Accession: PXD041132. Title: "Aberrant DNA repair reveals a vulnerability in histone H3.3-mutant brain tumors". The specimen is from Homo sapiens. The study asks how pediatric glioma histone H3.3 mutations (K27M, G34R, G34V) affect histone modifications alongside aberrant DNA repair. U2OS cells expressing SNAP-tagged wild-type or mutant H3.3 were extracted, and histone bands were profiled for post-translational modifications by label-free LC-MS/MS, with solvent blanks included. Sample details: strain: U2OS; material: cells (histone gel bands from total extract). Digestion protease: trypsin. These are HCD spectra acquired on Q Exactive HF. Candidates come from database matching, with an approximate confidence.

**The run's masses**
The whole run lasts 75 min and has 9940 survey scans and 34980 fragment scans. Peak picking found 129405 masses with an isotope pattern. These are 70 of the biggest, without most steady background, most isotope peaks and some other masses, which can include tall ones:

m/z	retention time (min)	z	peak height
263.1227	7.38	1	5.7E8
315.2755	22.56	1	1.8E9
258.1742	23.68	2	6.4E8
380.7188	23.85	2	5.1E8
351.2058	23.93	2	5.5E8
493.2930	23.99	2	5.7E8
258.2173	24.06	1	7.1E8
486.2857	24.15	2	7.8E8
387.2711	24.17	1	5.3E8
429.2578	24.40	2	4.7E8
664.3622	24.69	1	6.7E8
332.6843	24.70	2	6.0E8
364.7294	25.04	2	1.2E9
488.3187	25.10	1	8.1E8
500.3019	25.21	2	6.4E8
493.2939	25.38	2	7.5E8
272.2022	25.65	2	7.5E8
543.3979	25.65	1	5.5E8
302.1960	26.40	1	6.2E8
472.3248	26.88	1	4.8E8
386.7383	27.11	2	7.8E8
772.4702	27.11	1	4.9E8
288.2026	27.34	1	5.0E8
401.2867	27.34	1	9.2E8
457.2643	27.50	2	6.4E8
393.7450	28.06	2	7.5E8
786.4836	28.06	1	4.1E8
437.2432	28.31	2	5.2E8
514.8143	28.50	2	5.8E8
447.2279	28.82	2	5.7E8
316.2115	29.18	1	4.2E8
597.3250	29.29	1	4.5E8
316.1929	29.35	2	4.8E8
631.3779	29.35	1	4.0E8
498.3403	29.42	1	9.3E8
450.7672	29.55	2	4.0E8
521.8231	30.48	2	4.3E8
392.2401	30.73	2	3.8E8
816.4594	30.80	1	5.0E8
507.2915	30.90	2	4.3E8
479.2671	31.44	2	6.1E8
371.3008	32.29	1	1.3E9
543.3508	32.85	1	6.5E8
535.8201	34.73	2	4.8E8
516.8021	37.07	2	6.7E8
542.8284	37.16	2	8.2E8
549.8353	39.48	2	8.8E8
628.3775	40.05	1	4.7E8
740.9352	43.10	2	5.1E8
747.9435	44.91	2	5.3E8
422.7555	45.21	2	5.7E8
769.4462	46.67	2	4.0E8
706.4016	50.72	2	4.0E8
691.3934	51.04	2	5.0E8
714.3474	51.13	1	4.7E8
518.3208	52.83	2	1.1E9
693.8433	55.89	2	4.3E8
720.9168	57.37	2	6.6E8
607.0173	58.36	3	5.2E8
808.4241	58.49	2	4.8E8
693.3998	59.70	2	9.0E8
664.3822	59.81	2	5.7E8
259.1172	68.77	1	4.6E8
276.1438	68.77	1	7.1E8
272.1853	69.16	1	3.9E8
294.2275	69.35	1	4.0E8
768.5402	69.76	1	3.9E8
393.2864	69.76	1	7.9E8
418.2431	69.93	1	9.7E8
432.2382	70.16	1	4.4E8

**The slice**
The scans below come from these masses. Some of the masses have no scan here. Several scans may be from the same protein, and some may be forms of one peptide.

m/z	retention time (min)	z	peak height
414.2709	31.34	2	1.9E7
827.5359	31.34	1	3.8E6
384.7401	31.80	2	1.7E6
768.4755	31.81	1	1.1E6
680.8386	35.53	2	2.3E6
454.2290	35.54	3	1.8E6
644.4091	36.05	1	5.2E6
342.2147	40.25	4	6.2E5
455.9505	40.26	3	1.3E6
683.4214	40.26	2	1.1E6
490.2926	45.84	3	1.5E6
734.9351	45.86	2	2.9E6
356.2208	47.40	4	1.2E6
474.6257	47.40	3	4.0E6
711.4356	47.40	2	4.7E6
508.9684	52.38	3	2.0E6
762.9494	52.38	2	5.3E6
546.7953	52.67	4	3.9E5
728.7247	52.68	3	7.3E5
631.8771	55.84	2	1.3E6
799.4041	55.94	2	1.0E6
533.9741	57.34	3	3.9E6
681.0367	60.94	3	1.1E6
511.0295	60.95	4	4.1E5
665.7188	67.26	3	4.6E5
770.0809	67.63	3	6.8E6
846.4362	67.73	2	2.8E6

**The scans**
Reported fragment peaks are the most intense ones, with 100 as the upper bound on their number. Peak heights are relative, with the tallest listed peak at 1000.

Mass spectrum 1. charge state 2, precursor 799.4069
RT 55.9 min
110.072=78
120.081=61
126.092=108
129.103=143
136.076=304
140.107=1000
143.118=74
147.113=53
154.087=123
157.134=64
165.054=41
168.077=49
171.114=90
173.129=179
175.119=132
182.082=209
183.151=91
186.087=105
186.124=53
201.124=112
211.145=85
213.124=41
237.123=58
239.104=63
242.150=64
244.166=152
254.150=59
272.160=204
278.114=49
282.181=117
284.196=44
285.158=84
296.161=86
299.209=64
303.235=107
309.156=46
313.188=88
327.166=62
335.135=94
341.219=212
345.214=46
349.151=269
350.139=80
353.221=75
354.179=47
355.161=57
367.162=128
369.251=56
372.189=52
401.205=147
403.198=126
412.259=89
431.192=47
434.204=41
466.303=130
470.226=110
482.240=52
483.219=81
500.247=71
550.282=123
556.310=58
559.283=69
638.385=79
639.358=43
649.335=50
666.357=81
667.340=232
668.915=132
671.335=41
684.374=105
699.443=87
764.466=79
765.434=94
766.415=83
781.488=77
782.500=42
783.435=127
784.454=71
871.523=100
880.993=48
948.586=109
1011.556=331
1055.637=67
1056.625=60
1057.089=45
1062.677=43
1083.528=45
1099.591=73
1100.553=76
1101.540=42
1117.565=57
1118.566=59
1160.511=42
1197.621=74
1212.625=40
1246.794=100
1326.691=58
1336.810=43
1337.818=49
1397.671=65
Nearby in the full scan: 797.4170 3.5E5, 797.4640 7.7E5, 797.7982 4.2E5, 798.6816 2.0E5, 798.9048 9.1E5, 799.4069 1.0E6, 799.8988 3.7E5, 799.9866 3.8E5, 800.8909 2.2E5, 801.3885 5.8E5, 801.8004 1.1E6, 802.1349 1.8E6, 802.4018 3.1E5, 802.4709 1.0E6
Match: QGSVQK(+56.03)VYNGLQGY isolated at M+1 (90%)
Interpreted peaks:
ion	m/z
immonium Y	136.076
b2-H2O	168.077
y1	182.082
b2	186.087
y2	239.104
NGL internal	285.158
YNG internal	335.135
y3-H2O	349.151
y3-NH3	350.139
b4-H2O	354.179
b4-NH3	355.161
y3	367.162
b4	372.189
VQK(+56.03) internal	412.259
VYNG internal	434.204
b5-H2O	482.240
b5-NH3	483.219
b5	500.247
b10-H2O^2	550.282
b10^2	559.283
b6-H2O	666.357
b6-NH3	667.340
b6	684.374
b7-H2O	765.434
b7-NH3	766.415
b7	783.435
b10	1117.565
b10 isotope	1118.566
b11-H2O	1212.625

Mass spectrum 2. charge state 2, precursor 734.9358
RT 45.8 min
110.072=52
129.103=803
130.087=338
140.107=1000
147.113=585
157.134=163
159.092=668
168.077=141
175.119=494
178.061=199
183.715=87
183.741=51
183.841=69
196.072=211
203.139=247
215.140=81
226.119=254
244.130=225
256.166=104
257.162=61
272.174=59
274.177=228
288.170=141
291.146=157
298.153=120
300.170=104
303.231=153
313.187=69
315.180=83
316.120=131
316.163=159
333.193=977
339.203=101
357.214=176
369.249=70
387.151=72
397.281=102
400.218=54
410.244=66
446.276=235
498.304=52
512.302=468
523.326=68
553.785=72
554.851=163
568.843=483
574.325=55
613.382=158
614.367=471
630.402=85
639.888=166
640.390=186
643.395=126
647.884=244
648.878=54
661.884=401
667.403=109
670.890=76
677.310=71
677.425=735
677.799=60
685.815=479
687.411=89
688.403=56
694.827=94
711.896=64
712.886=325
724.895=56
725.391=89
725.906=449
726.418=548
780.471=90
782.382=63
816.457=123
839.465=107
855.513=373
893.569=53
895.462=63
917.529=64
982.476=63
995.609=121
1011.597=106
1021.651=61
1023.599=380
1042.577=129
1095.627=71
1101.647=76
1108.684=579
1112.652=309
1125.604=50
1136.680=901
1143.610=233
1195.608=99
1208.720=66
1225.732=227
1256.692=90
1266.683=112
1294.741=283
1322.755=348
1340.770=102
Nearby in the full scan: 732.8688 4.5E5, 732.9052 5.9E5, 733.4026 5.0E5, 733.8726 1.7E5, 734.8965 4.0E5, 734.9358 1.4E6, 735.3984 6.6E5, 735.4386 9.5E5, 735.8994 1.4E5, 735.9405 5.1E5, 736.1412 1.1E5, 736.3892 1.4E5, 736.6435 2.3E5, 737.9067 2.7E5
Match: DKITRPGAK(+56.03)LWK (90%)
Interpreted peaks:
ion	m/z
y1-H2O	129.103
y1-NH3	130.087
y1	147.113
immonium W	159.092
IT internal	215.140
b2-H2O	226.119
b2	244.130
AK(+56.03) internal	256.166
LW-CO internal	272.174
LW internal	300.170
GAK(+56.03) internal	313.187
y2-H2O	315.180
y2-NH3	316.163
y2	333.193
b3-H2O	339.203
b3	357.214
AK(+56.03)L internal	369.249
y3	446.276
b9^2	512.302
PGAK(+56.03)L internal	523.326
b10^2	568.843
y10^2	613.382
b5	614.367
y4	630.402
b11^2	661.884
y11^2	677.425
p-NH3^2	726.418
b8	839.465
y7	855.513
y8	1011.597
b9	1023.599
y9-NH3	1095.627
a10	1108.684
y9	1112.652
b10	1136.680
y10-NH3	1208.720
y10	1225.732
b11	1322.755

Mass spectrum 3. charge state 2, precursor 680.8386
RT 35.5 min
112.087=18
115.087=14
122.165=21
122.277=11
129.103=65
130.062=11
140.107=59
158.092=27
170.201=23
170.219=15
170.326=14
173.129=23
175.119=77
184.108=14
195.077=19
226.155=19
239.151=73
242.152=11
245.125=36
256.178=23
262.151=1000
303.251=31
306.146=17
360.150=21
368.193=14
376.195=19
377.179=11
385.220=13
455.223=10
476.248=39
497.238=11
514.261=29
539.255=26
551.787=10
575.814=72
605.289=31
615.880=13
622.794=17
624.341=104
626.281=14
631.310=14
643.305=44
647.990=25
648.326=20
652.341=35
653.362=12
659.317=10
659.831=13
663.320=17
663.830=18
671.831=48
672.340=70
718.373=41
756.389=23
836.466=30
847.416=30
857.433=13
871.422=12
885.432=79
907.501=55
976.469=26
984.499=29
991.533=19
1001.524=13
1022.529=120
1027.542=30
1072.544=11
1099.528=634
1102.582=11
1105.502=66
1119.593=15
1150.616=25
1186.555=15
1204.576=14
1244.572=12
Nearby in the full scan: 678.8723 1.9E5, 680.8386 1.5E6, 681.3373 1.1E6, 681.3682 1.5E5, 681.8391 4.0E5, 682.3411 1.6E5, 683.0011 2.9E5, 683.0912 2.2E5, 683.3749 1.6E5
Match: VREEEIEVDSR (99%)
Interpreted peaks:
ion	m/z
immonium R-NH3	112.087
y1-NH3	158.092
y1	175.119
b2-NH3	239.151
y2-NH3	245.125
b2	256.178
y2	262.151
y3-NH3	360.150
b3-NH3	368.193
y3	377.179
b3	385.220
y4	476.248
b4-NH3	497.238
b4	514.261
y5	605.289
y10-NH3^2	622.794
b5-NH3	626.281
y10^2	631.310
b5	643.305
p-H2O^2	671.831
y6	718.373
b6	756.389
y7	847.416
a7	857.433
b7	885.432
b8	984.499
b9	1099.528
y9	1105.502
b10	1186.555
y10-NH3	1244.572

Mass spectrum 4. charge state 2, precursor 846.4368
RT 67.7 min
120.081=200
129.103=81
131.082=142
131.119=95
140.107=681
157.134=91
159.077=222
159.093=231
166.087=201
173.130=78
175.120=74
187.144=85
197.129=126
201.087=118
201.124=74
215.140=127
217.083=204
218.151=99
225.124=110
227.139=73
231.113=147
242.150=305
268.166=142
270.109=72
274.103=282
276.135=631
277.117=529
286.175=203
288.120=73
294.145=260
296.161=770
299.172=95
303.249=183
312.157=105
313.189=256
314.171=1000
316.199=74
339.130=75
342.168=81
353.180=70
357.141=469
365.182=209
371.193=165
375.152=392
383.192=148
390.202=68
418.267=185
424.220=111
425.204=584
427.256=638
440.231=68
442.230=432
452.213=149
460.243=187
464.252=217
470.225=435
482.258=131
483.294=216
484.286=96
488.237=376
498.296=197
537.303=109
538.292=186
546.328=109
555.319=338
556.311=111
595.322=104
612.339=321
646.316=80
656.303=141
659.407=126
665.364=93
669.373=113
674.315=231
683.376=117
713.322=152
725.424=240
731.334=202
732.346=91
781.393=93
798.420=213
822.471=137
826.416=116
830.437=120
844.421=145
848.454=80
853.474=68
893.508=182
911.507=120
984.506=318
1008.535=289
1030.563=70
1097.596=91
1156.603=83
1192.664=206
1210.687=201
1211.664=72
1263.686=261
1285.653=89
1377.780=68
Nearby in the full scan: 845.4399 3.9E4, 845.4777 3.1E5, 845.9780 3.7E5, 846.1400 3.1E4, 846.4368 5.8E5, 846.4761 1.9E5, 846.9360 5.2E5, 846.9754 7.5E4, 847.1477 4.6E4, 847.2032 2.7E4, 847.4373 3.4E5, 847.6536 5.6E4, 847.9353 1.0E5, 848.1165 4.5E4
Match: SADTLWGIQK(+56.03)ELQF (90%)
Interpreted peaks:
ion	m/z
immonium F	120.081
a2	131.082
b2	159.077
immonium W	159.093
y1	166.087
ADT-H2O internal	270.109
b3	274.103
y2-H2O	276.135
y2-NH3	277.117
ADT internal	288.120
y2	294.145
GIQ internal	299.172
ELQ-H2O internal	353.180
b4-H2O	357.141
ELQ internal	371.193
b4	375.152
y3-NH3	390.202
QK(+56.03)E-H2O internal	424.220
K(+56.03)EL internal	427.256
QK(+56.03)E internal	442.230
a5	460.243
b5-H2O	470.225
GIQK(+56.03) internal	483.294
b5	488.237
IQK(+56.03)E internal	555.319
b6-H2O	656.303
b6	674.315
b7-H2O	713.322
b7	731.334
b8-H2O	826.416
y6-H2O	830.437
b8	844.421
y6	848.454
b10	1156.603
b11	1285.653

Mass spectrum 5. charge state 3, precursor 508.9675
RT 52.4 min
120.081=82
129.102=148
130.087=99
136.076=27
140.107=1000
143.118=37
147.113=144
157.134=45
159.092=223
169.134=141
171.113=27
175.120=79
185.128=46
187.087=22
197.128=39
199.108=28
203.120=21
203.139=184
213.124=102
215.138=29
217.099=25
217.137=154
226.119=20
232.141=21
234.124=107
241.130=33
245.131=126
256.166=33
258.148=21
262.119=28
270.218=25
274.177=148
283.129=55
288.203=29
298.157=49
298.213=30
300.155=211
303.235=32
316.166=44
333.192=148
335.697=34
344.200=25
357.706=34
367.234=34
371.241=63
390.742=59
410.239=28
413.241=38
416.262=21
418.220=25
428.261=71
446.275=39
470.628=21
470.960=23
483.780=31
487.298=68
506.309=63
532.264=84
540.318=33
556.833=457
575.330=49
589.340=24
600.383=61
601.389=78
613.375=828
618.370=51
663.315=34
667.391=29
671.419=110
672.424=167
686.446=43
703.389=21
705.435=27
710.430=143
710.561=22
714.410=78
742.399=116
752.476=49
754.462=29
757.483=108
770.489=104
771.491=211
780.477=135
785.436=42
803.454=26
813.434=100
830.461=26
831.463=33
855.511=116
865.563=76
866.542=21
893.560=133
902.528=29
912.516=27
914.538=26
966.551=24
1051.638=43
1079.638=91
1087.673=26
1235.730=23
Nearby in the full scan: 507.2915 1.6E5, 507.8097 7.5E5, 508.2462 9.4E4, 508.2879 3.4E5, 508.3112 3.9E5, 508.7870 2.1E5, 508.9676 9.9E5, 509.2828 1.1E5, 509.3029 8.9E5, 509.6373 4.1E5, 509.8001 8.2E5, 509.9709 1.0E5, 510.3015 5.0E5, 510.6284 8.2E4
Relative to scan 2, the neutral mass is about 56.02 Da heavier. Recurring here: scan 2's y1, y2, y3, y7 and y10^2. Moved by the same mass, divided by the ion's charge: that scan's b2 to 300.155, b3 to 413.241, b9^2 to 540.318, y11^2 to 705.435.
Match: DK(+56.03)ITRPGAK(+56.03)LWK (90%)
Interpreted peaks:
ion	m/z
y1-H2O	129.102
y1-NH3	130.087
y1	147.113
immonium W	159.092
PGA internal	226.119
b2-NH3	283.129
b2	300.155
y2-NH3	316.166
y2	333.192
b5^2	335.697
ITR internal	371.241
PGAK(+56.03) internal	410.239
b3	413.241
y7^2	428.261
y3	446.275
y11^3	470.628
y11^3 isotope	470.960
y8^2	506.309
b9^2	540.318
y9^2	556.833
y10^2	613.375
y11^2	705.435
y7	855.511

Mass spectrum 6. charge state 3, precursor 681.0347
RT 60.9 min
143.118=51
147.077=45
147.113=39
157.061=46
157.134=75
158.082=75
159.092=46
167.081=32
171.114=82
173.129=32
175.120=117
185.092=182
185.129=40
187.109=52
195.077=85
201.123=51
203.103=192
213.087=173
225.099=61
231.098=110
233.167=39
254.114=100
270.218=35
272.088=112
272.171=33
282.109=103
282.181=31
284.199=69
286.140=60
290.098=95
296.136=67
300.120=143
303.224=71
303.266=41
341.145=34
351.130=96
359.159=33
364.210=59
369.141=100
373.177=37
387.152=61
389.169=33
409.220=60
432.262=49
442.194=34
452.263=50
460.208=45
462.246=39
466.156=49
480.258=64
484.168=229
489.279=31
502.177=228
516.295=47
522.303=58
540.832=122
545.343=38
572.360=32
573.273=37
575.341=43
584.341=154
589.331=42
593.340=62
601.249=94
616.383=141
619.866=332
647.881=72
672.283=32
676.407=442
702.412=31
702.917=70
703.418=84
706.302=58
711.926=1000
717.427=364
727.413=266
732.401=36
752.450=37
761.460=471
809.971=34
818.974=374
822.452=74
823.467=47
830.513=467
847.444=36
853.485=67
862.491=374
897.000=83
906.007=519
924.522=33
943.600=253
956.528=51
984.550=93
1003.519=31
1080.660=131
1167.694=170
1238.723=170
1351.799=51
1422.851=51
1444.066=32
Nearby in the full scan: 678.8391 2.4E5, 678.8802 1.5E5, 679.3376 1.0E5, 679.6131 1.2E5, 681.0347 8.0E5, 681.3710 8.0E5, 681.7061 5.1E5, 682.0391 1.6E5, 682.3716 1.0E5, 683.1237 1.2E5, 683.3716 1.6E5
Match: ETSSDVALASHILTALREK (99%)
Interpreted peaks:
ion	m/z
VA-CO internal	143.118
y1	147.113
AL-CO internal	157.134
VA internal	171.114
AL internal	185.129
a2	203.103
b2-H2O	213.087
SH internal	225.099
b2	231.098
SSD-H2O internal	272.088
VAL internal	284.199
DVA internal	286.140
SSD internal	290.098
ASH internal	296.136
b3-H2O	300.120
b4-H2O	387.152
SSDV internal	389.169
LASH internal	409.220
y3	432.262
b5-H2O	502.177
y9^2	540.832
y4	545.343
y10-H2O^2	575.341
y10^2	584.341
b6-H2O	601.249
y5	616.383
y11^2	619.866
b7-H2O	672.283
y12^2	676.407
y13-H2O^2	702.917
y13-NH3^2	703.418
y13^2	711.926
y6	717.427
y14-H2O^2	752.450
y14^2	761.460
y15-H2O^2	809.971
y15^2	818.974
y7	830.513
y16-H2O^2	853.485
y16^2	862.491
y17-H2O^2	897.000
y17^2	906.007
y8	943.600
y18^2	956.528
y9	1080.660
y10	1167.694
y11	1238.723
y12	1351.799
y13	1422.851

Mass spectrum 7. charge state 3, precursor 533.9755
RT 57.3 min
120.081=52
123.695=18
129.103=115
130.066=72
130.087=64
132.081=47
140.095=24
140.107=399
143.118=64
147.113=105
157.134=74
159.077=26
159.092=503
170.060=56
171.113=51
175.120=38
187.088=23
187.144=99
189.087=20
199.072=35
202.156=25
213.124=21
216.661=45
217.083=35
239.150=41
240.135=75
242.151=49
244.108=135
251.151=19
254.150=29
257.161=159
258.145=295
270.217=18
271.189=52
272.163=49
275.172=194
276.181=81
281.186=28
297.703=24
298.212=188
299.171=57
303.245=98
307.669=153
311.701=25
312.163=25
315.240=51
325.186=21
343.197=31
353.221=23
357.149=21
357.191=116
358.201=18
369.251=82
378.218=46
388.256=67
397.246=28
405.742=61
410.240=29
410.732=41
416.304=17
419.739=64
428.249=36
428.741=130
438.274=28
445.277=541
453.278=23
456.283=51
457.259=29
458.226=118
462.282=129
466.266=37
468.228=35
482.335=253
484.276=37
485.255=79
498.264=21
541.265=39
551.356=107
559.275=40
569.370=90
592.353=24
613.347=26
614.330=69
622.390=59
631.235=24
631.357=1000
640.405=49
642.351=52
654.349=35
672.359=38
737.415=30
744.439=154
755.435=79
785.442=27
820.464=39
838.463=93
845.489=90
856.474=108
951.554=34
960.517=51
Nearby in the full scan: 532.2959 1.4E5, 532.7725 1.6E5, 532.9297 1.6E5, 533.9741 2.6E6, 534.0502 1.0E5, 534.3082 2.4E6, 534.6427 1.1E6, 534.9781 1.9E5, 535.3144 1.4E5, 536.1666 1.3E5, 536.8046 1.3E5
Match: LK(+56.03)K(+56.03)SADTLWGIQK (80%)
Interpreted peaks:
ion	m/z
y1-H2O	129.103
y1-NH3	130.087
GI-CO internal	143.118
y1	147.113
SA internal	159.077
immonium W	159.092
GI internal	171.113
DT-CO internal	189.087
DT-H2O internal	199.072
DT internal	217.083
IQ internal	242.151
WG internal	244.108
K(+56.03)S-H2O internal	254.150
y2-H2O	257.161
y2-NH3	258.145
a2	270.217
K(+56.03)S internal	272.163
y2	275.172
b4-H2O^2	276.181
b2-NH3	281.186
b2	298.212
GIQ internal	299.171
y5-NH3^2	307.669
b5-H2O^2	311.701
K(+56.03)SA-H2O internal	325.186
K(+56.03)SA internal	343.197
LWG internal	357.191
K(+56.03)K(+56.03) internal	369.251
b6^2	378.218
y3	388.256
b7-H2O^2	419.739
y4-NH3	428.249
b7^2	428.741
K(+56.03)K(+56.03)S-H2O internal	438.274
y4	445.277
K(+56.03)K(+56.03)S internal	456.283
K(+56.03)SAD internal	458.226
b3	482.335
WGIQ internal	485.255
b4-H2O	551.356
b4	569.370
y5-NH3	614.330
b5-H2O	622.390
y5	631.357
b5	640.405
b6-H2O	737.415
y6	744.439
b6	755.435
b7-H2O	838.463
y7	845.489
b7	856.474
b8-H2O	951.554
y8	960.517

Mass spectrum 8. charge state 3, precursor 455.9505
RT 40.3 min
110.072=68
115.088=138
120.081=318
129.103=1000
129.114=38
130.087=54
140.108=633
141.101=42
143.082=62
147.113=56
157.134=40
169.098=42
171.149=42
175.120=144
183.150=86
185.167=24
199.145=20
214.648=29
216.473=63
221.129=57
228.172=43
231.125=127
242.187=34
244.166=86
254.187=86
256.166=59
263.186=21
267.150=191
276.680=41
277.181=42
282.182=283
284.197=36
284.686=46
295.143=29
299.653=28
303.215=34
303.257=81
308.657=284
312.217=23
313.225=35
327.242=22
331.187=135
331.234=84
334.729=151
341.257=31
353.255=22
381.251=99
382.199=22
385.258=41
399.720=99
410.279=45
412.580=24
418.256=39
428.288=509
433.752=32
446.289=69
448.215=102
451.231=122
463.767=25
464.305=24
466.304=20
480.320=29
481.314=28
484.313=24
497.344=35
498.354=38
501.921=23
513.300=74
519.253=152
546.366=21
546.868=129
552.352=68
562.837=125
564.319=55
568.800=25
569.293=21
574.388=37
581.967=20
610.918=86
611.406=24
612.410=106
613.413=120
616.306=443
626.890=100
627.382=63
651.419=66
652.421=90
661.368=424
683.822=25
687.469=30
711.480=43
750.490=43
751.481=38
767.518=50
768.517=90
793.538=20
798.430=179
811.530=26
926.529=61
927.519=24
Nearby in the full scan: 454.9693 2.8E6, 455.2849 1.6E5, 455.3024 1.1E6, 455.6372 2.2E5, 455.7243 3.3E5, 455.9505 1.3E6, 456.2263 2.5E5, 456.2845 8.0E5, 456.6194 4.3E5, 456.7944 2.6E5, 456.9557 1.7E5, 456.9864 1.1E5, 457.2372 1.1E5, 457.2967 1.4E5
Match: IKVVKHPIFER (99%)
Interpreted peaks:
ion	m/z
immonium H	110.072
immonium F	120.081
immonium R	129.114
y1	175.120
b2	242.187
KVV internal	327.242
y5^2	331.187
b3	341.257
y6^2	399.720
y10^3	418.256
y3	451.231
y7^2	463.767
y8^2	513.300
y9^2	562.837
y4	564.319
y10^2	626.890
y5	661.368
b6-H2O	687.469
y6	798.430
y7	926.529

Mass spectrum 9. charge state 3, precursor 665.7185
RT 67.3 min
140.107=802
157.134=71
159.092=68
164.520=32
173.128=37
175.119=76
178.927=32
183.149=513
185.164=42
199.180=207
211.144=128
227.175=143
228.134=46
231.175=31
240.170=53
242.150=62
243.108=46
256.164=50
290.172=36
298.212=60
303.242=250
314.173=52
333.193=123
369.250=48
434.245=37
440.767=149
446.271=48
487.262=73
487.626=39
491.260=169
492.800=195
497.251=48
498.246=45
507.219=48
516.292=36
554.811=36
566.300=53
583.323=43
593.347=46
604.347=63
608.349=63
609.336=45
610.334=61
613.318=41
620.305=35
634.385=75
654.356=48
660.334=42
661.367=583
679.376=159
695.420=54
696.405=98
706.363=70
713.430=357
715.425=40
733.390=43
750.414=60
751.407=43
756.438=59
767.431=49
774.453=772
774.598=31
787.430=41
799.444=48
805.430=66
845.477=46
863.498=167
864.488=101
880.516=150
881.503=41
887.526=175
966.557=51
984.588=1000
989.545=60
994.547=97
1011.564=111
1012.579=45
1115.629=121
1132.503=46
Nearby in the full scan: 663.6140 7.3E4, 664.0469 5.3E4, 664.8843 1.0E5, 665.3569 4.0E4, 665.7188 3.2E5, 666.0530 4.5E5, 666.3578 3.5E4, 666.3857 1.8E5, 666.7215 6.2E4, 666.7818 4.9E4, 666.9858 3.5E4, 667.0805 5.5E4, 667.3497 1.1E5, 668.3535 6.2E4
Match: LLLNNGAK(+56.03)MPILGLGTWK (90%)
Interpreted peaks:
ion	m/z
immonium W	159.092
PI-CO internal	183.149
a2	199.180
PI internal	211.144
b2	227.175
LN internal	228.134
NGA internal	243.108
AK(+56.03) internal	256.164
y2	333.193
y3	434.245
b8^2	440.767
y4	491.260
y9^2	492.800
b10^2	554.811
y5	604.347
b6-NH3	608.349
y6	661.367
b7-NH3	679.376
b7	696.405
y7-H2O	756.438
y7	774.453
b8-NH3	863.498
b8	880.516
y8	887.526
y9	984.588
b9-NH3	994.547
b9	1011.564
y10	1115.629

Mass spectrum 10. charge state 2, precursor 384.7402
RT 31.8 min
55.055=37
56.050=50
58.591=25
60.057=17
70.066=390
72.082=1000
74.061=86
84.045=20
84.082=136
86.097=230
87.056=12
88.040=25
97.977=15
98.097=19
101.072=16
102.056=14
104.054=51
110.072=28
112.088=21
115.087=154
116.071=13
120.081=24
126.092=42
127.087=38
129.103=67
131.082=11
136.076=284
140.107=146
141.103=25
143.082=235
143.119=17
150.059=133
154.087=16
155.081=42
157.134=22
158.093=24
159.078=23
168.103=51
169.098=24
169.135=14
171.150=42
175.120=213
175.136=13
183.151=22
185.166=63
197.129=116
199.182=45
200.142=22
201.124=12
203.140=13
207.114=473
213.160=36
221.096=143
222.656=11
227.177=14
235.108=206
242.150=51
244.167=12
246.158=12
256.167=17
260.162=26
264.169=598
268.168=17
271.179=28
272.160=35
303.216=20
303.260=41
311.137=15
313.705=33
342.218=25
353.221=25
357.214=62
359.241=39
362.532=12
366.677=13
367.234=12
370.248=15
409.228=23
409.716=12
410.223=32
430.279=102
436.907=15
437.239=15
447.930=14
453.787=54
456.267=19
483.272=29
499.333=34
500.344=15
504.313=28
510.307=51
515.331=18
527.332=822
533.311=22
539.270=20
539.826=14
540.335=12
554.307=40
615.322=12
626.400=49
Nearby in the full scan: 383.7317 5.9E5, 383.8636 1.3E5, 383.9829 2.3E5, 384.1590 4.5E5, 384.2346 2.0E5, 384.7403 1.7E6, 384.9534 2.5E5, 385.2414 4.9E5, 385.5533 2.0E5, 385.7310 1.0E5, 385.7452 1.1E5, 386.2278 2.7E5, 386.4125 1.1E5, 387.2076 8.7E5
Match: AAVPAK(+56.03)R (90%)
Interpreted peaks:
ion	m/z
immonium P	70.066
immonium V	72.082
immonium R-NH3	112.088
a2	115.087
PA-CO internal	141.103
b2	143.082
y1-NH3	158.093
PA internal	169.098
VP-CO internal	169.135
y1	175.120
VP internal	197.129
b3	242.150
AK(+56.03) internal	256.167
y4^2	264.169
AVP internal	268.168
y5^2	313.705
y2-NH3	342.218
PAK(+56.03) internal	353.221
y2	359.241
y3	430.279
y4-NH3	510.307
y4	527.332
y5	626.400

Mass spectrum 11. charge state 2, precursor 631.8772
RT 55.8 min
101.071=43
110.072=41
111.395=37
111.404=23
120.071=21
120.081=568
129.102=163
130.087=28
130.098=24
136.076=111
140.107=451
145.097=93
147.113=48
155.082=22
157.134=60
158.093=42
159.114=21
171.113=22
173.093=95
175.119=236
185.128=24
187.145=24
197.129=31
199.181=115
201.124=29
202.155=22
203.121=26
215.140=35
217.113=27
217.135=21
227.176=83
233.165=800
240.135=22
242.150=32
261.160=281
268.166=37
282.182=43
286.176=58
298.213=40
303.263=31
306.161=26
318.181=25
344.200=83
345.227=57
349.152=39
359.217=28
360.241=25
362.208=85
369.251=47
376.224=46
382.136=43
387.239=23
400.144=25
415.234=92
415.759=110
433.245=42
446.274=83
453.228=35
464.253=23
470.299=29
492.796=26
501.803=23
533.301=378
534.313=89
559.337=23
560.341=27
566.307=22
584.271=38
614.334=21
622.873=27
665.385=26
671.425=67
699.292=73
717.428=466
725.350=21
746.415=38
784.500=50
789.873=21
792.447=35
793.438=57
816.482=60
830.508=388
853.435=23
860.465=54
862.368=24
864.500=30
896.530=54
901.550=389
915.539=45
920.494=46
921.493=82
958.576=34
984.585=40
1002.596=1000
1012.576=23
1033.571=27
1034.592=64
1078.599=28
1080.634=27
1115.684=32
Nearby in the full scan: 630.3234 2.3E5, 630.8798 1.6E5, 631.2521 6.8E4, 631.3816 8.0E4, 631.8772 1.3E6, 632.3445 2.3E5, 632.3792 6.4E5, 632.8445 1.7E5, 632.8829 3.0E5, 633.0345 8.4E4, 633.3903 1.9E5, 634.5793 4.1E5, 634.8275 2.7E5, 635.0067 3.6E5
Match: FITALK(+56.03)STGLR (90%)
Interpreted peaks:
ion	m/z
immonium F	120.081
TA-CO internal	145.097
TA-H2O internal	155.082
AL-CO internal	157.134
y1-NH3	158.093
GL internal	171.113
TA internal	173.093
y1	175.119
AL internal	185.128
IT-CO internal	187.145
IT-H2O internal	197.129
IT internal	215.140
a2	233.165
b2	261.160
ITA-H2O internal	268.166
ITA internal	286.176
LK(+56.03) internal	298.213
b3-H2O	344.200
y3	345.227
y6^2	359.217
b3	362.208
ALK(+56.03) internal	369.251
b4-H2O	415.234
y7^2	415.759
b4	433.245
y4	446.274
TALK(+56.03) internal	470.299
y9-H2O^2	492.796
y9^2	501.803
y5	533.301
p-H2O^2	622.873
y6	717.428
y7	830.508
y8	901.550
y9-H2O	984.585
y9	1002.596
y10	1115.684

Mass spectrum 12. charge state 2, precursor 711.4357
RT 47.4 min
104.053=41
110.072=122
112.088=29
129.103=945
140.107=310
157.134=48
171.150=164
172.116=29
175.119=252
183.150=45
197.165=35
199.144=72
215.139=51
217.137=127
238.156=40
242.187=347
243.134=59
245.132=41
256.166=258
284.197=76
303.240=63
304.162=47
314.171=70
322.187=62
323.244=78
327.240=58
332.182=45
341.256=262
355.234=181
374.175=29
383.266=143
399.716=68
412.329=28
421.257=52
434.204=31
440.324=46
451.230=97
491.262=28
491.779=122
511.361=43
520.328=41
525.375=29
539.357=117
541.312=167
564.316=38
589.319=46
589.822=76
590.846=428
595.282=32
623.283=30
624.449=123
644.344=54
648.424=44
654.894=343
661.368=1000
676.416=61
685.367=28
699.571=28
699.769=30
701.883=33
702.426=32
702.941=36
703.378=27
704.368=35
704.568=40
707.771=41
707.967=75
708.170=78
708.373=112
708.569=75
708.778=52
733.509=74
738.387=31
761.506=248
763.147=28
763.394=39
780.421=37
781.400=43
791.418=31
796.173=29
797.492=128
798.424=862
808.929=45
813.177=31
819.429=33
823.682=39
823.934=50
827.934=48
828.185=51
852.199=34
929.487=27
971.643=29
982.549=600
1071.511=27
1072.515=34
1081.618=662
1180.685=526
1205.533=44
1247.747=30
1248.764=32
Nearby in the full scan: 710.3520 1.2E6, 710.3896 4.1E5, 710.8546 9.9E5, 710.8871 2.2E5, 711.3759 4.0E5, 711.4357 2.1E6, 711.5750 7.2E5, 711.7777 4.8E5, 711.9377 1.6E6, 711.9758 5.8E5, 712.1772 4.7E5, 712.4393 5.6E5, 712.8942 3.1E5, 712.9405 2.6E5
Compared with scan 8, this peptide measures about 56.03 Da heavier. Recurring here: scan 8's b2, b3, y1, y3, y4, y5, y6 and y6^2. Shifted by that mass, divided by the ion's charge: scan 8's y7 to 982.549, y7^2 to 491.779, y8^2 to 541.312, y9^2 to 590.846, y10^2 to 654.894.
Match: IKVVK(+56.03)HPIFER (90%)
Interpreted peaks:
ion	m/z
immonium H	110.072
immonium R-NH3	112.088
VV-CO internal	171.150
y1	175.119
VV internal	199.144
b2	242.187
VK(+56.03) internal	284.197
y2	304.162
K(+56.03)H internal	322.187
b3-H2O	323.244
KVV internal	327.240
b3	341.256
VVK(+56.03) internal	383.266
y6^2	399.716
a4	412.329
VK(+56.03)H internal	421.257
y3-NH3	434.204
b4	440.324
y3	451.230
y7^2	491.779
KVVK(+56.03) internal	511.361
VVK(+56.03)H internal	520.328
y8^2	541.312
y4	564.316
y9^2	590.846
b5	624.449
y5-NH3	644.344
y10^2	654.894
y5	661.368
p-H2O^2	702.426
a6	733.509
b6	761.506
y6-H2O	780.421
y6-NH3	781.400
y6	798.424
b8	971.643
y7	982.549
y8	1081.618
y9	1180.685
b10	1247.747

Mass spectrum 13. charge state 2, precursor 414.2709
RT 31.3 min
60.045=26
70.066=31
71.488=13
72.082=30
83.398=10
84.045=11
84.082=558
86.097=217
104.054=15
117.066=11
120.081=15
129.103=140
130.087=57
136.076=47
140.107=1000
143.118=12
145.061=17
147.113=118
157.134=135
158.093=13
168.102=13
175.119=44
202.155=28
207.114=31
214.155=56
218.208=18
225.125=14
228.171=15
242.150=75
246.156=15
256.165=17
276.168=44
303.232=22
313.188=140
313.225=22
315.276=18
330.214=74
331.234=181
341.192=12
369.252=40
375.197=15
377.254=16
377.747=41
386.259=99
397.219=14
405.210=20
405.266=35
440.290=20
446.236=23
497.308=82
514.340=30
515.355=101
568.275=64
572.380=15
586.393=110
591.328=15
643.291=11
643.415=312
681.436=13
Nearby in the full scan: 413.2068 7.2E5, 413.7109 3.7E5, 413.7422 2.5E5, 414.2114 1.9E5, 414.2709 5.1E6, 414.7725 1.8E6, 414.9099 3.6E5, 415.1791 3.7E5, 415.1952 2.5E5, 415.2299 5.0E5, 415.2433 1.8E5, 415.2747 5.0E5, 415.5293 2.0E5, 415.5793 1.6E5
Match: K(+56.03)AK(+56.03)GALK (85%)
Interpreted peaks:
ion	m/z
immonium K-NH3	84.082
immonium L/I	86.097
y1-H2O	129.103
y1-NH3	130.087
y1	147.113
a1	157.134
a2	228.171
GAL internal	242.150
b2	256.165
b5-NH3^2	276.168
AK(+56.03)G internal	313.188
y3-H2O	313.225
y3	331.234
p-H2O^2	405.266
b3	440.290
b4	497.308
y5	572.380
y6	643.415
b6	681.436

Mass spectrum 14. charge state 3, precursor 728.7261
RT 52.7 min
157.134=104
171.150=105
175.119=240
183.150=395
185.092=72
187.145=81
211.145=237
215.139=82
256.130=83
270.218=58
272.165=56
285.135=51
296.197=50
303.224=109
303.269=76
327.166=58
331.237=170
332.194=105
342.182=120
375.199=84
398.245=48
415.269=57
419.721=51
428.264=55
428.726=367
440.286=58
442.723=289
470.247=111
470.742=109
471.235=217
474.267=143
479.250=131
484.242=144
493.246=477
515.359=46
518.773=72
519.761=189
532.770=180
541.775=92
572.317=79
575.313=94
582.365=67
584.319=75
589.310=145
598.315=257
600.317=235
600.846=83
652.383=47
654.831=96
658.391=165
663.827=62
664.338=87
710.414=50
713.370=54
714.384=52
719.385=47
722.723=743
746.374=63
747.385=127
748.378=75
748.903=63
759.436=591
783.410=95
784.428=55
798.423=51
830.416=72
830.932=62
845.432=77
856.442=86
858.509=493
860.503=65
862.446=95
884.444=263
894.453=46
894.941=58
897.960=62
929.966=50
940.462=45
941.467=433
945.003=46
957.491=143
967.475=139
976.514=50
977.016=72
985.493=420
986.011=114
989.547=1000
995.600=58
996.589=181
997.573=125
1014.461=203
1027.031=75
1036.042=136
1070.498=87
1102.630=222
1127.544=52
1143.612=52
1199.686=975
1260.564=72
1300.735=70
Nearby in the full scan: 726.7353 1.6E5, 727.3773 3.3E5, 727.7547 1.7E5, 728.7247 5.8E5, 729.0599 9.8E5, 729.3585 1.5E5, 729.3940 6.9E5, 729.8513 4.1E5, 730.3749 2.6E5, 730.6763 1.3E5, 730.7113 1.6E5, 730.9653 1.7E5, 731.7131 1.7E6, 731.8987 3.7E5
Match: ITGGRDFHTPIMVTK(+56.03)VAER (90%)
Interpreted peaks:
ion	m/z
y1	175.119
PI-CO internal	183.150
a2	187.145
PI internal	211.145
b2	215.139
b3	272.165
FH internal	285.135
PIM internal	342.182
y3	375.199
b8^2	442.723
y4	474.267
b9-H2O^2	484.242
b9^2	493.246
b10-H2O^2	532.770
b10^2	541.775
a6	572.317
b11-H2O^2	589.310
b11^2	598.315
b6	600.317
b12-H2O^2	654.831
y5	658.391
b13^2	713.370
a7	719.385
p-H2O^3	722.723
b7	747.385
y6	759.436
y13-NH3^2	784.428
a8	856.442
y7	858.509
b8	884.444
a9	957.491
b9-H2O	967.475
y17-H2O^2	976.514
y17-NH3^2	977.016
b9	985.493
y8	989.547
y18-H2O^2	1027.031
y18^2	1036.042
y9	1102.630
y10	1199.686
y11	1300.735

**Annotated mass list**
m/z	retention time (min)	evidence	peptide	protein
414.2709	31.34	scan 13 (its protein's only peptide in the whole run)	K(+56.03)AK(+56.03)GALK	CFAP46 (rests on one peptide)
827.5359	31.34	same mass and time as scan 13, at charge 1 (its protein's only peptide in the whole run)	K(+56.03)AK(+56.03)GALK	CFAP46 (rests on one peptide)
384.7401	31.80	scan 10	AAVPAK(+56.03)R	NOLC1
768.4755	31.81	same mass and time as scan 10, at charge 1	AAVPAK(+56.03)R	NOLC1
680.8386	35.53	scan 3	VREEEIEVDSR	NOLC1
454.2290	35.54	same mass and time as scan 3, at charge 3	VREEEIEVDSR	NOLC1
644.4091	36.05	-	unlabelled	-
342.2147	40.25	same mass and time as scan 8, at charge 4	IKVVKHPIFER	DNAJB11
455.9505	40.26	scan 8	IKVVKHPIFER	DNAJB11
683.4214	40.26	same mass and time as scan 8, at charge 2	IKVVKHPIFER	DNAJB11
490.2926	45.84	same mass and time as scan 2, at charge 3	DKITRPGAK(+56.03)LWK	DNAJB11
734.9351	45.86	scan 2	DKITRPGAK(+56.03)LWK	DNAJB11
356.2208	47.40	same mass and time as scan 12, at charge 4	IKVVK(+56.03)HPIFER	DNAJB11
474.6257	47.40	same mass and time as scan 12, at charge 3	IKVVK(+56.03)HPIFER	DNAJB11
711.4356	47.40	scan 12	IKVVK(+56.03)HPIFER	DNAJB11
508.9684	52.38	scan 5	DK(+56.03)ITRPGAK(+56.03)LWK	DNAJB11
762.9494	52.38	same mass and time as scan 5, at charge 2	DK(+56.03)ITRPGAK(+56.03)LWK	DNAJB11
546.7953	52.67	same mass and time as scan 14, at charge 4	ITGGRDFHTPIMVTK(+56.03)VAER	PDLIM2
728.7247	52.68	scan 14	ITGGRDFHTPIMVTK(+56.03)VAER	PDLIM2
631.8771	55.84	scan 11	FITALK(+56.03)STGLR	GLS
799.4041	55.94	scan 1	QGSVQK(+56.03)VYNGLQGY isolated at M+1	DNAJB11
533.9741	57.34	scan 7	LK(+56.03)K(+56.03)SADTLWGIQK (uncertain)	LDHA, if the peptide is right
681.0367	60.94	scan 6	ETSSDVALASHILTALREK	DFFA
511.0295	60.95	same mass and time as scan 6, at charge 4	ETSSDVALASHILTALREK	DFFA
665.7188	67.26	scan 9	LLLNNGAK(+56.03)MPILGLGTWK	AKR1B1
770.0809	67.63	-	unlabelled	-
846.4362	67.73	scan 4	SADTLWGIQK(+56.03)ELQF	LDHA

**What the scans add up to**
- Scans 1, 2, 5, 8 and 12: 3 peptides of DnaJ homolog subfamily B member 11 (DNAJB11, Q9UBS4). These scans cover residues 243-253, 290-301 and 345-358 of its 358 residues.
- Scans 3 and 10: 2 peptides of Nucleolar and coiled-body phosphoprotein 1 (NOLC1, Q14978). These scans cover residues 105-111 and 628-638 of its 699 residues.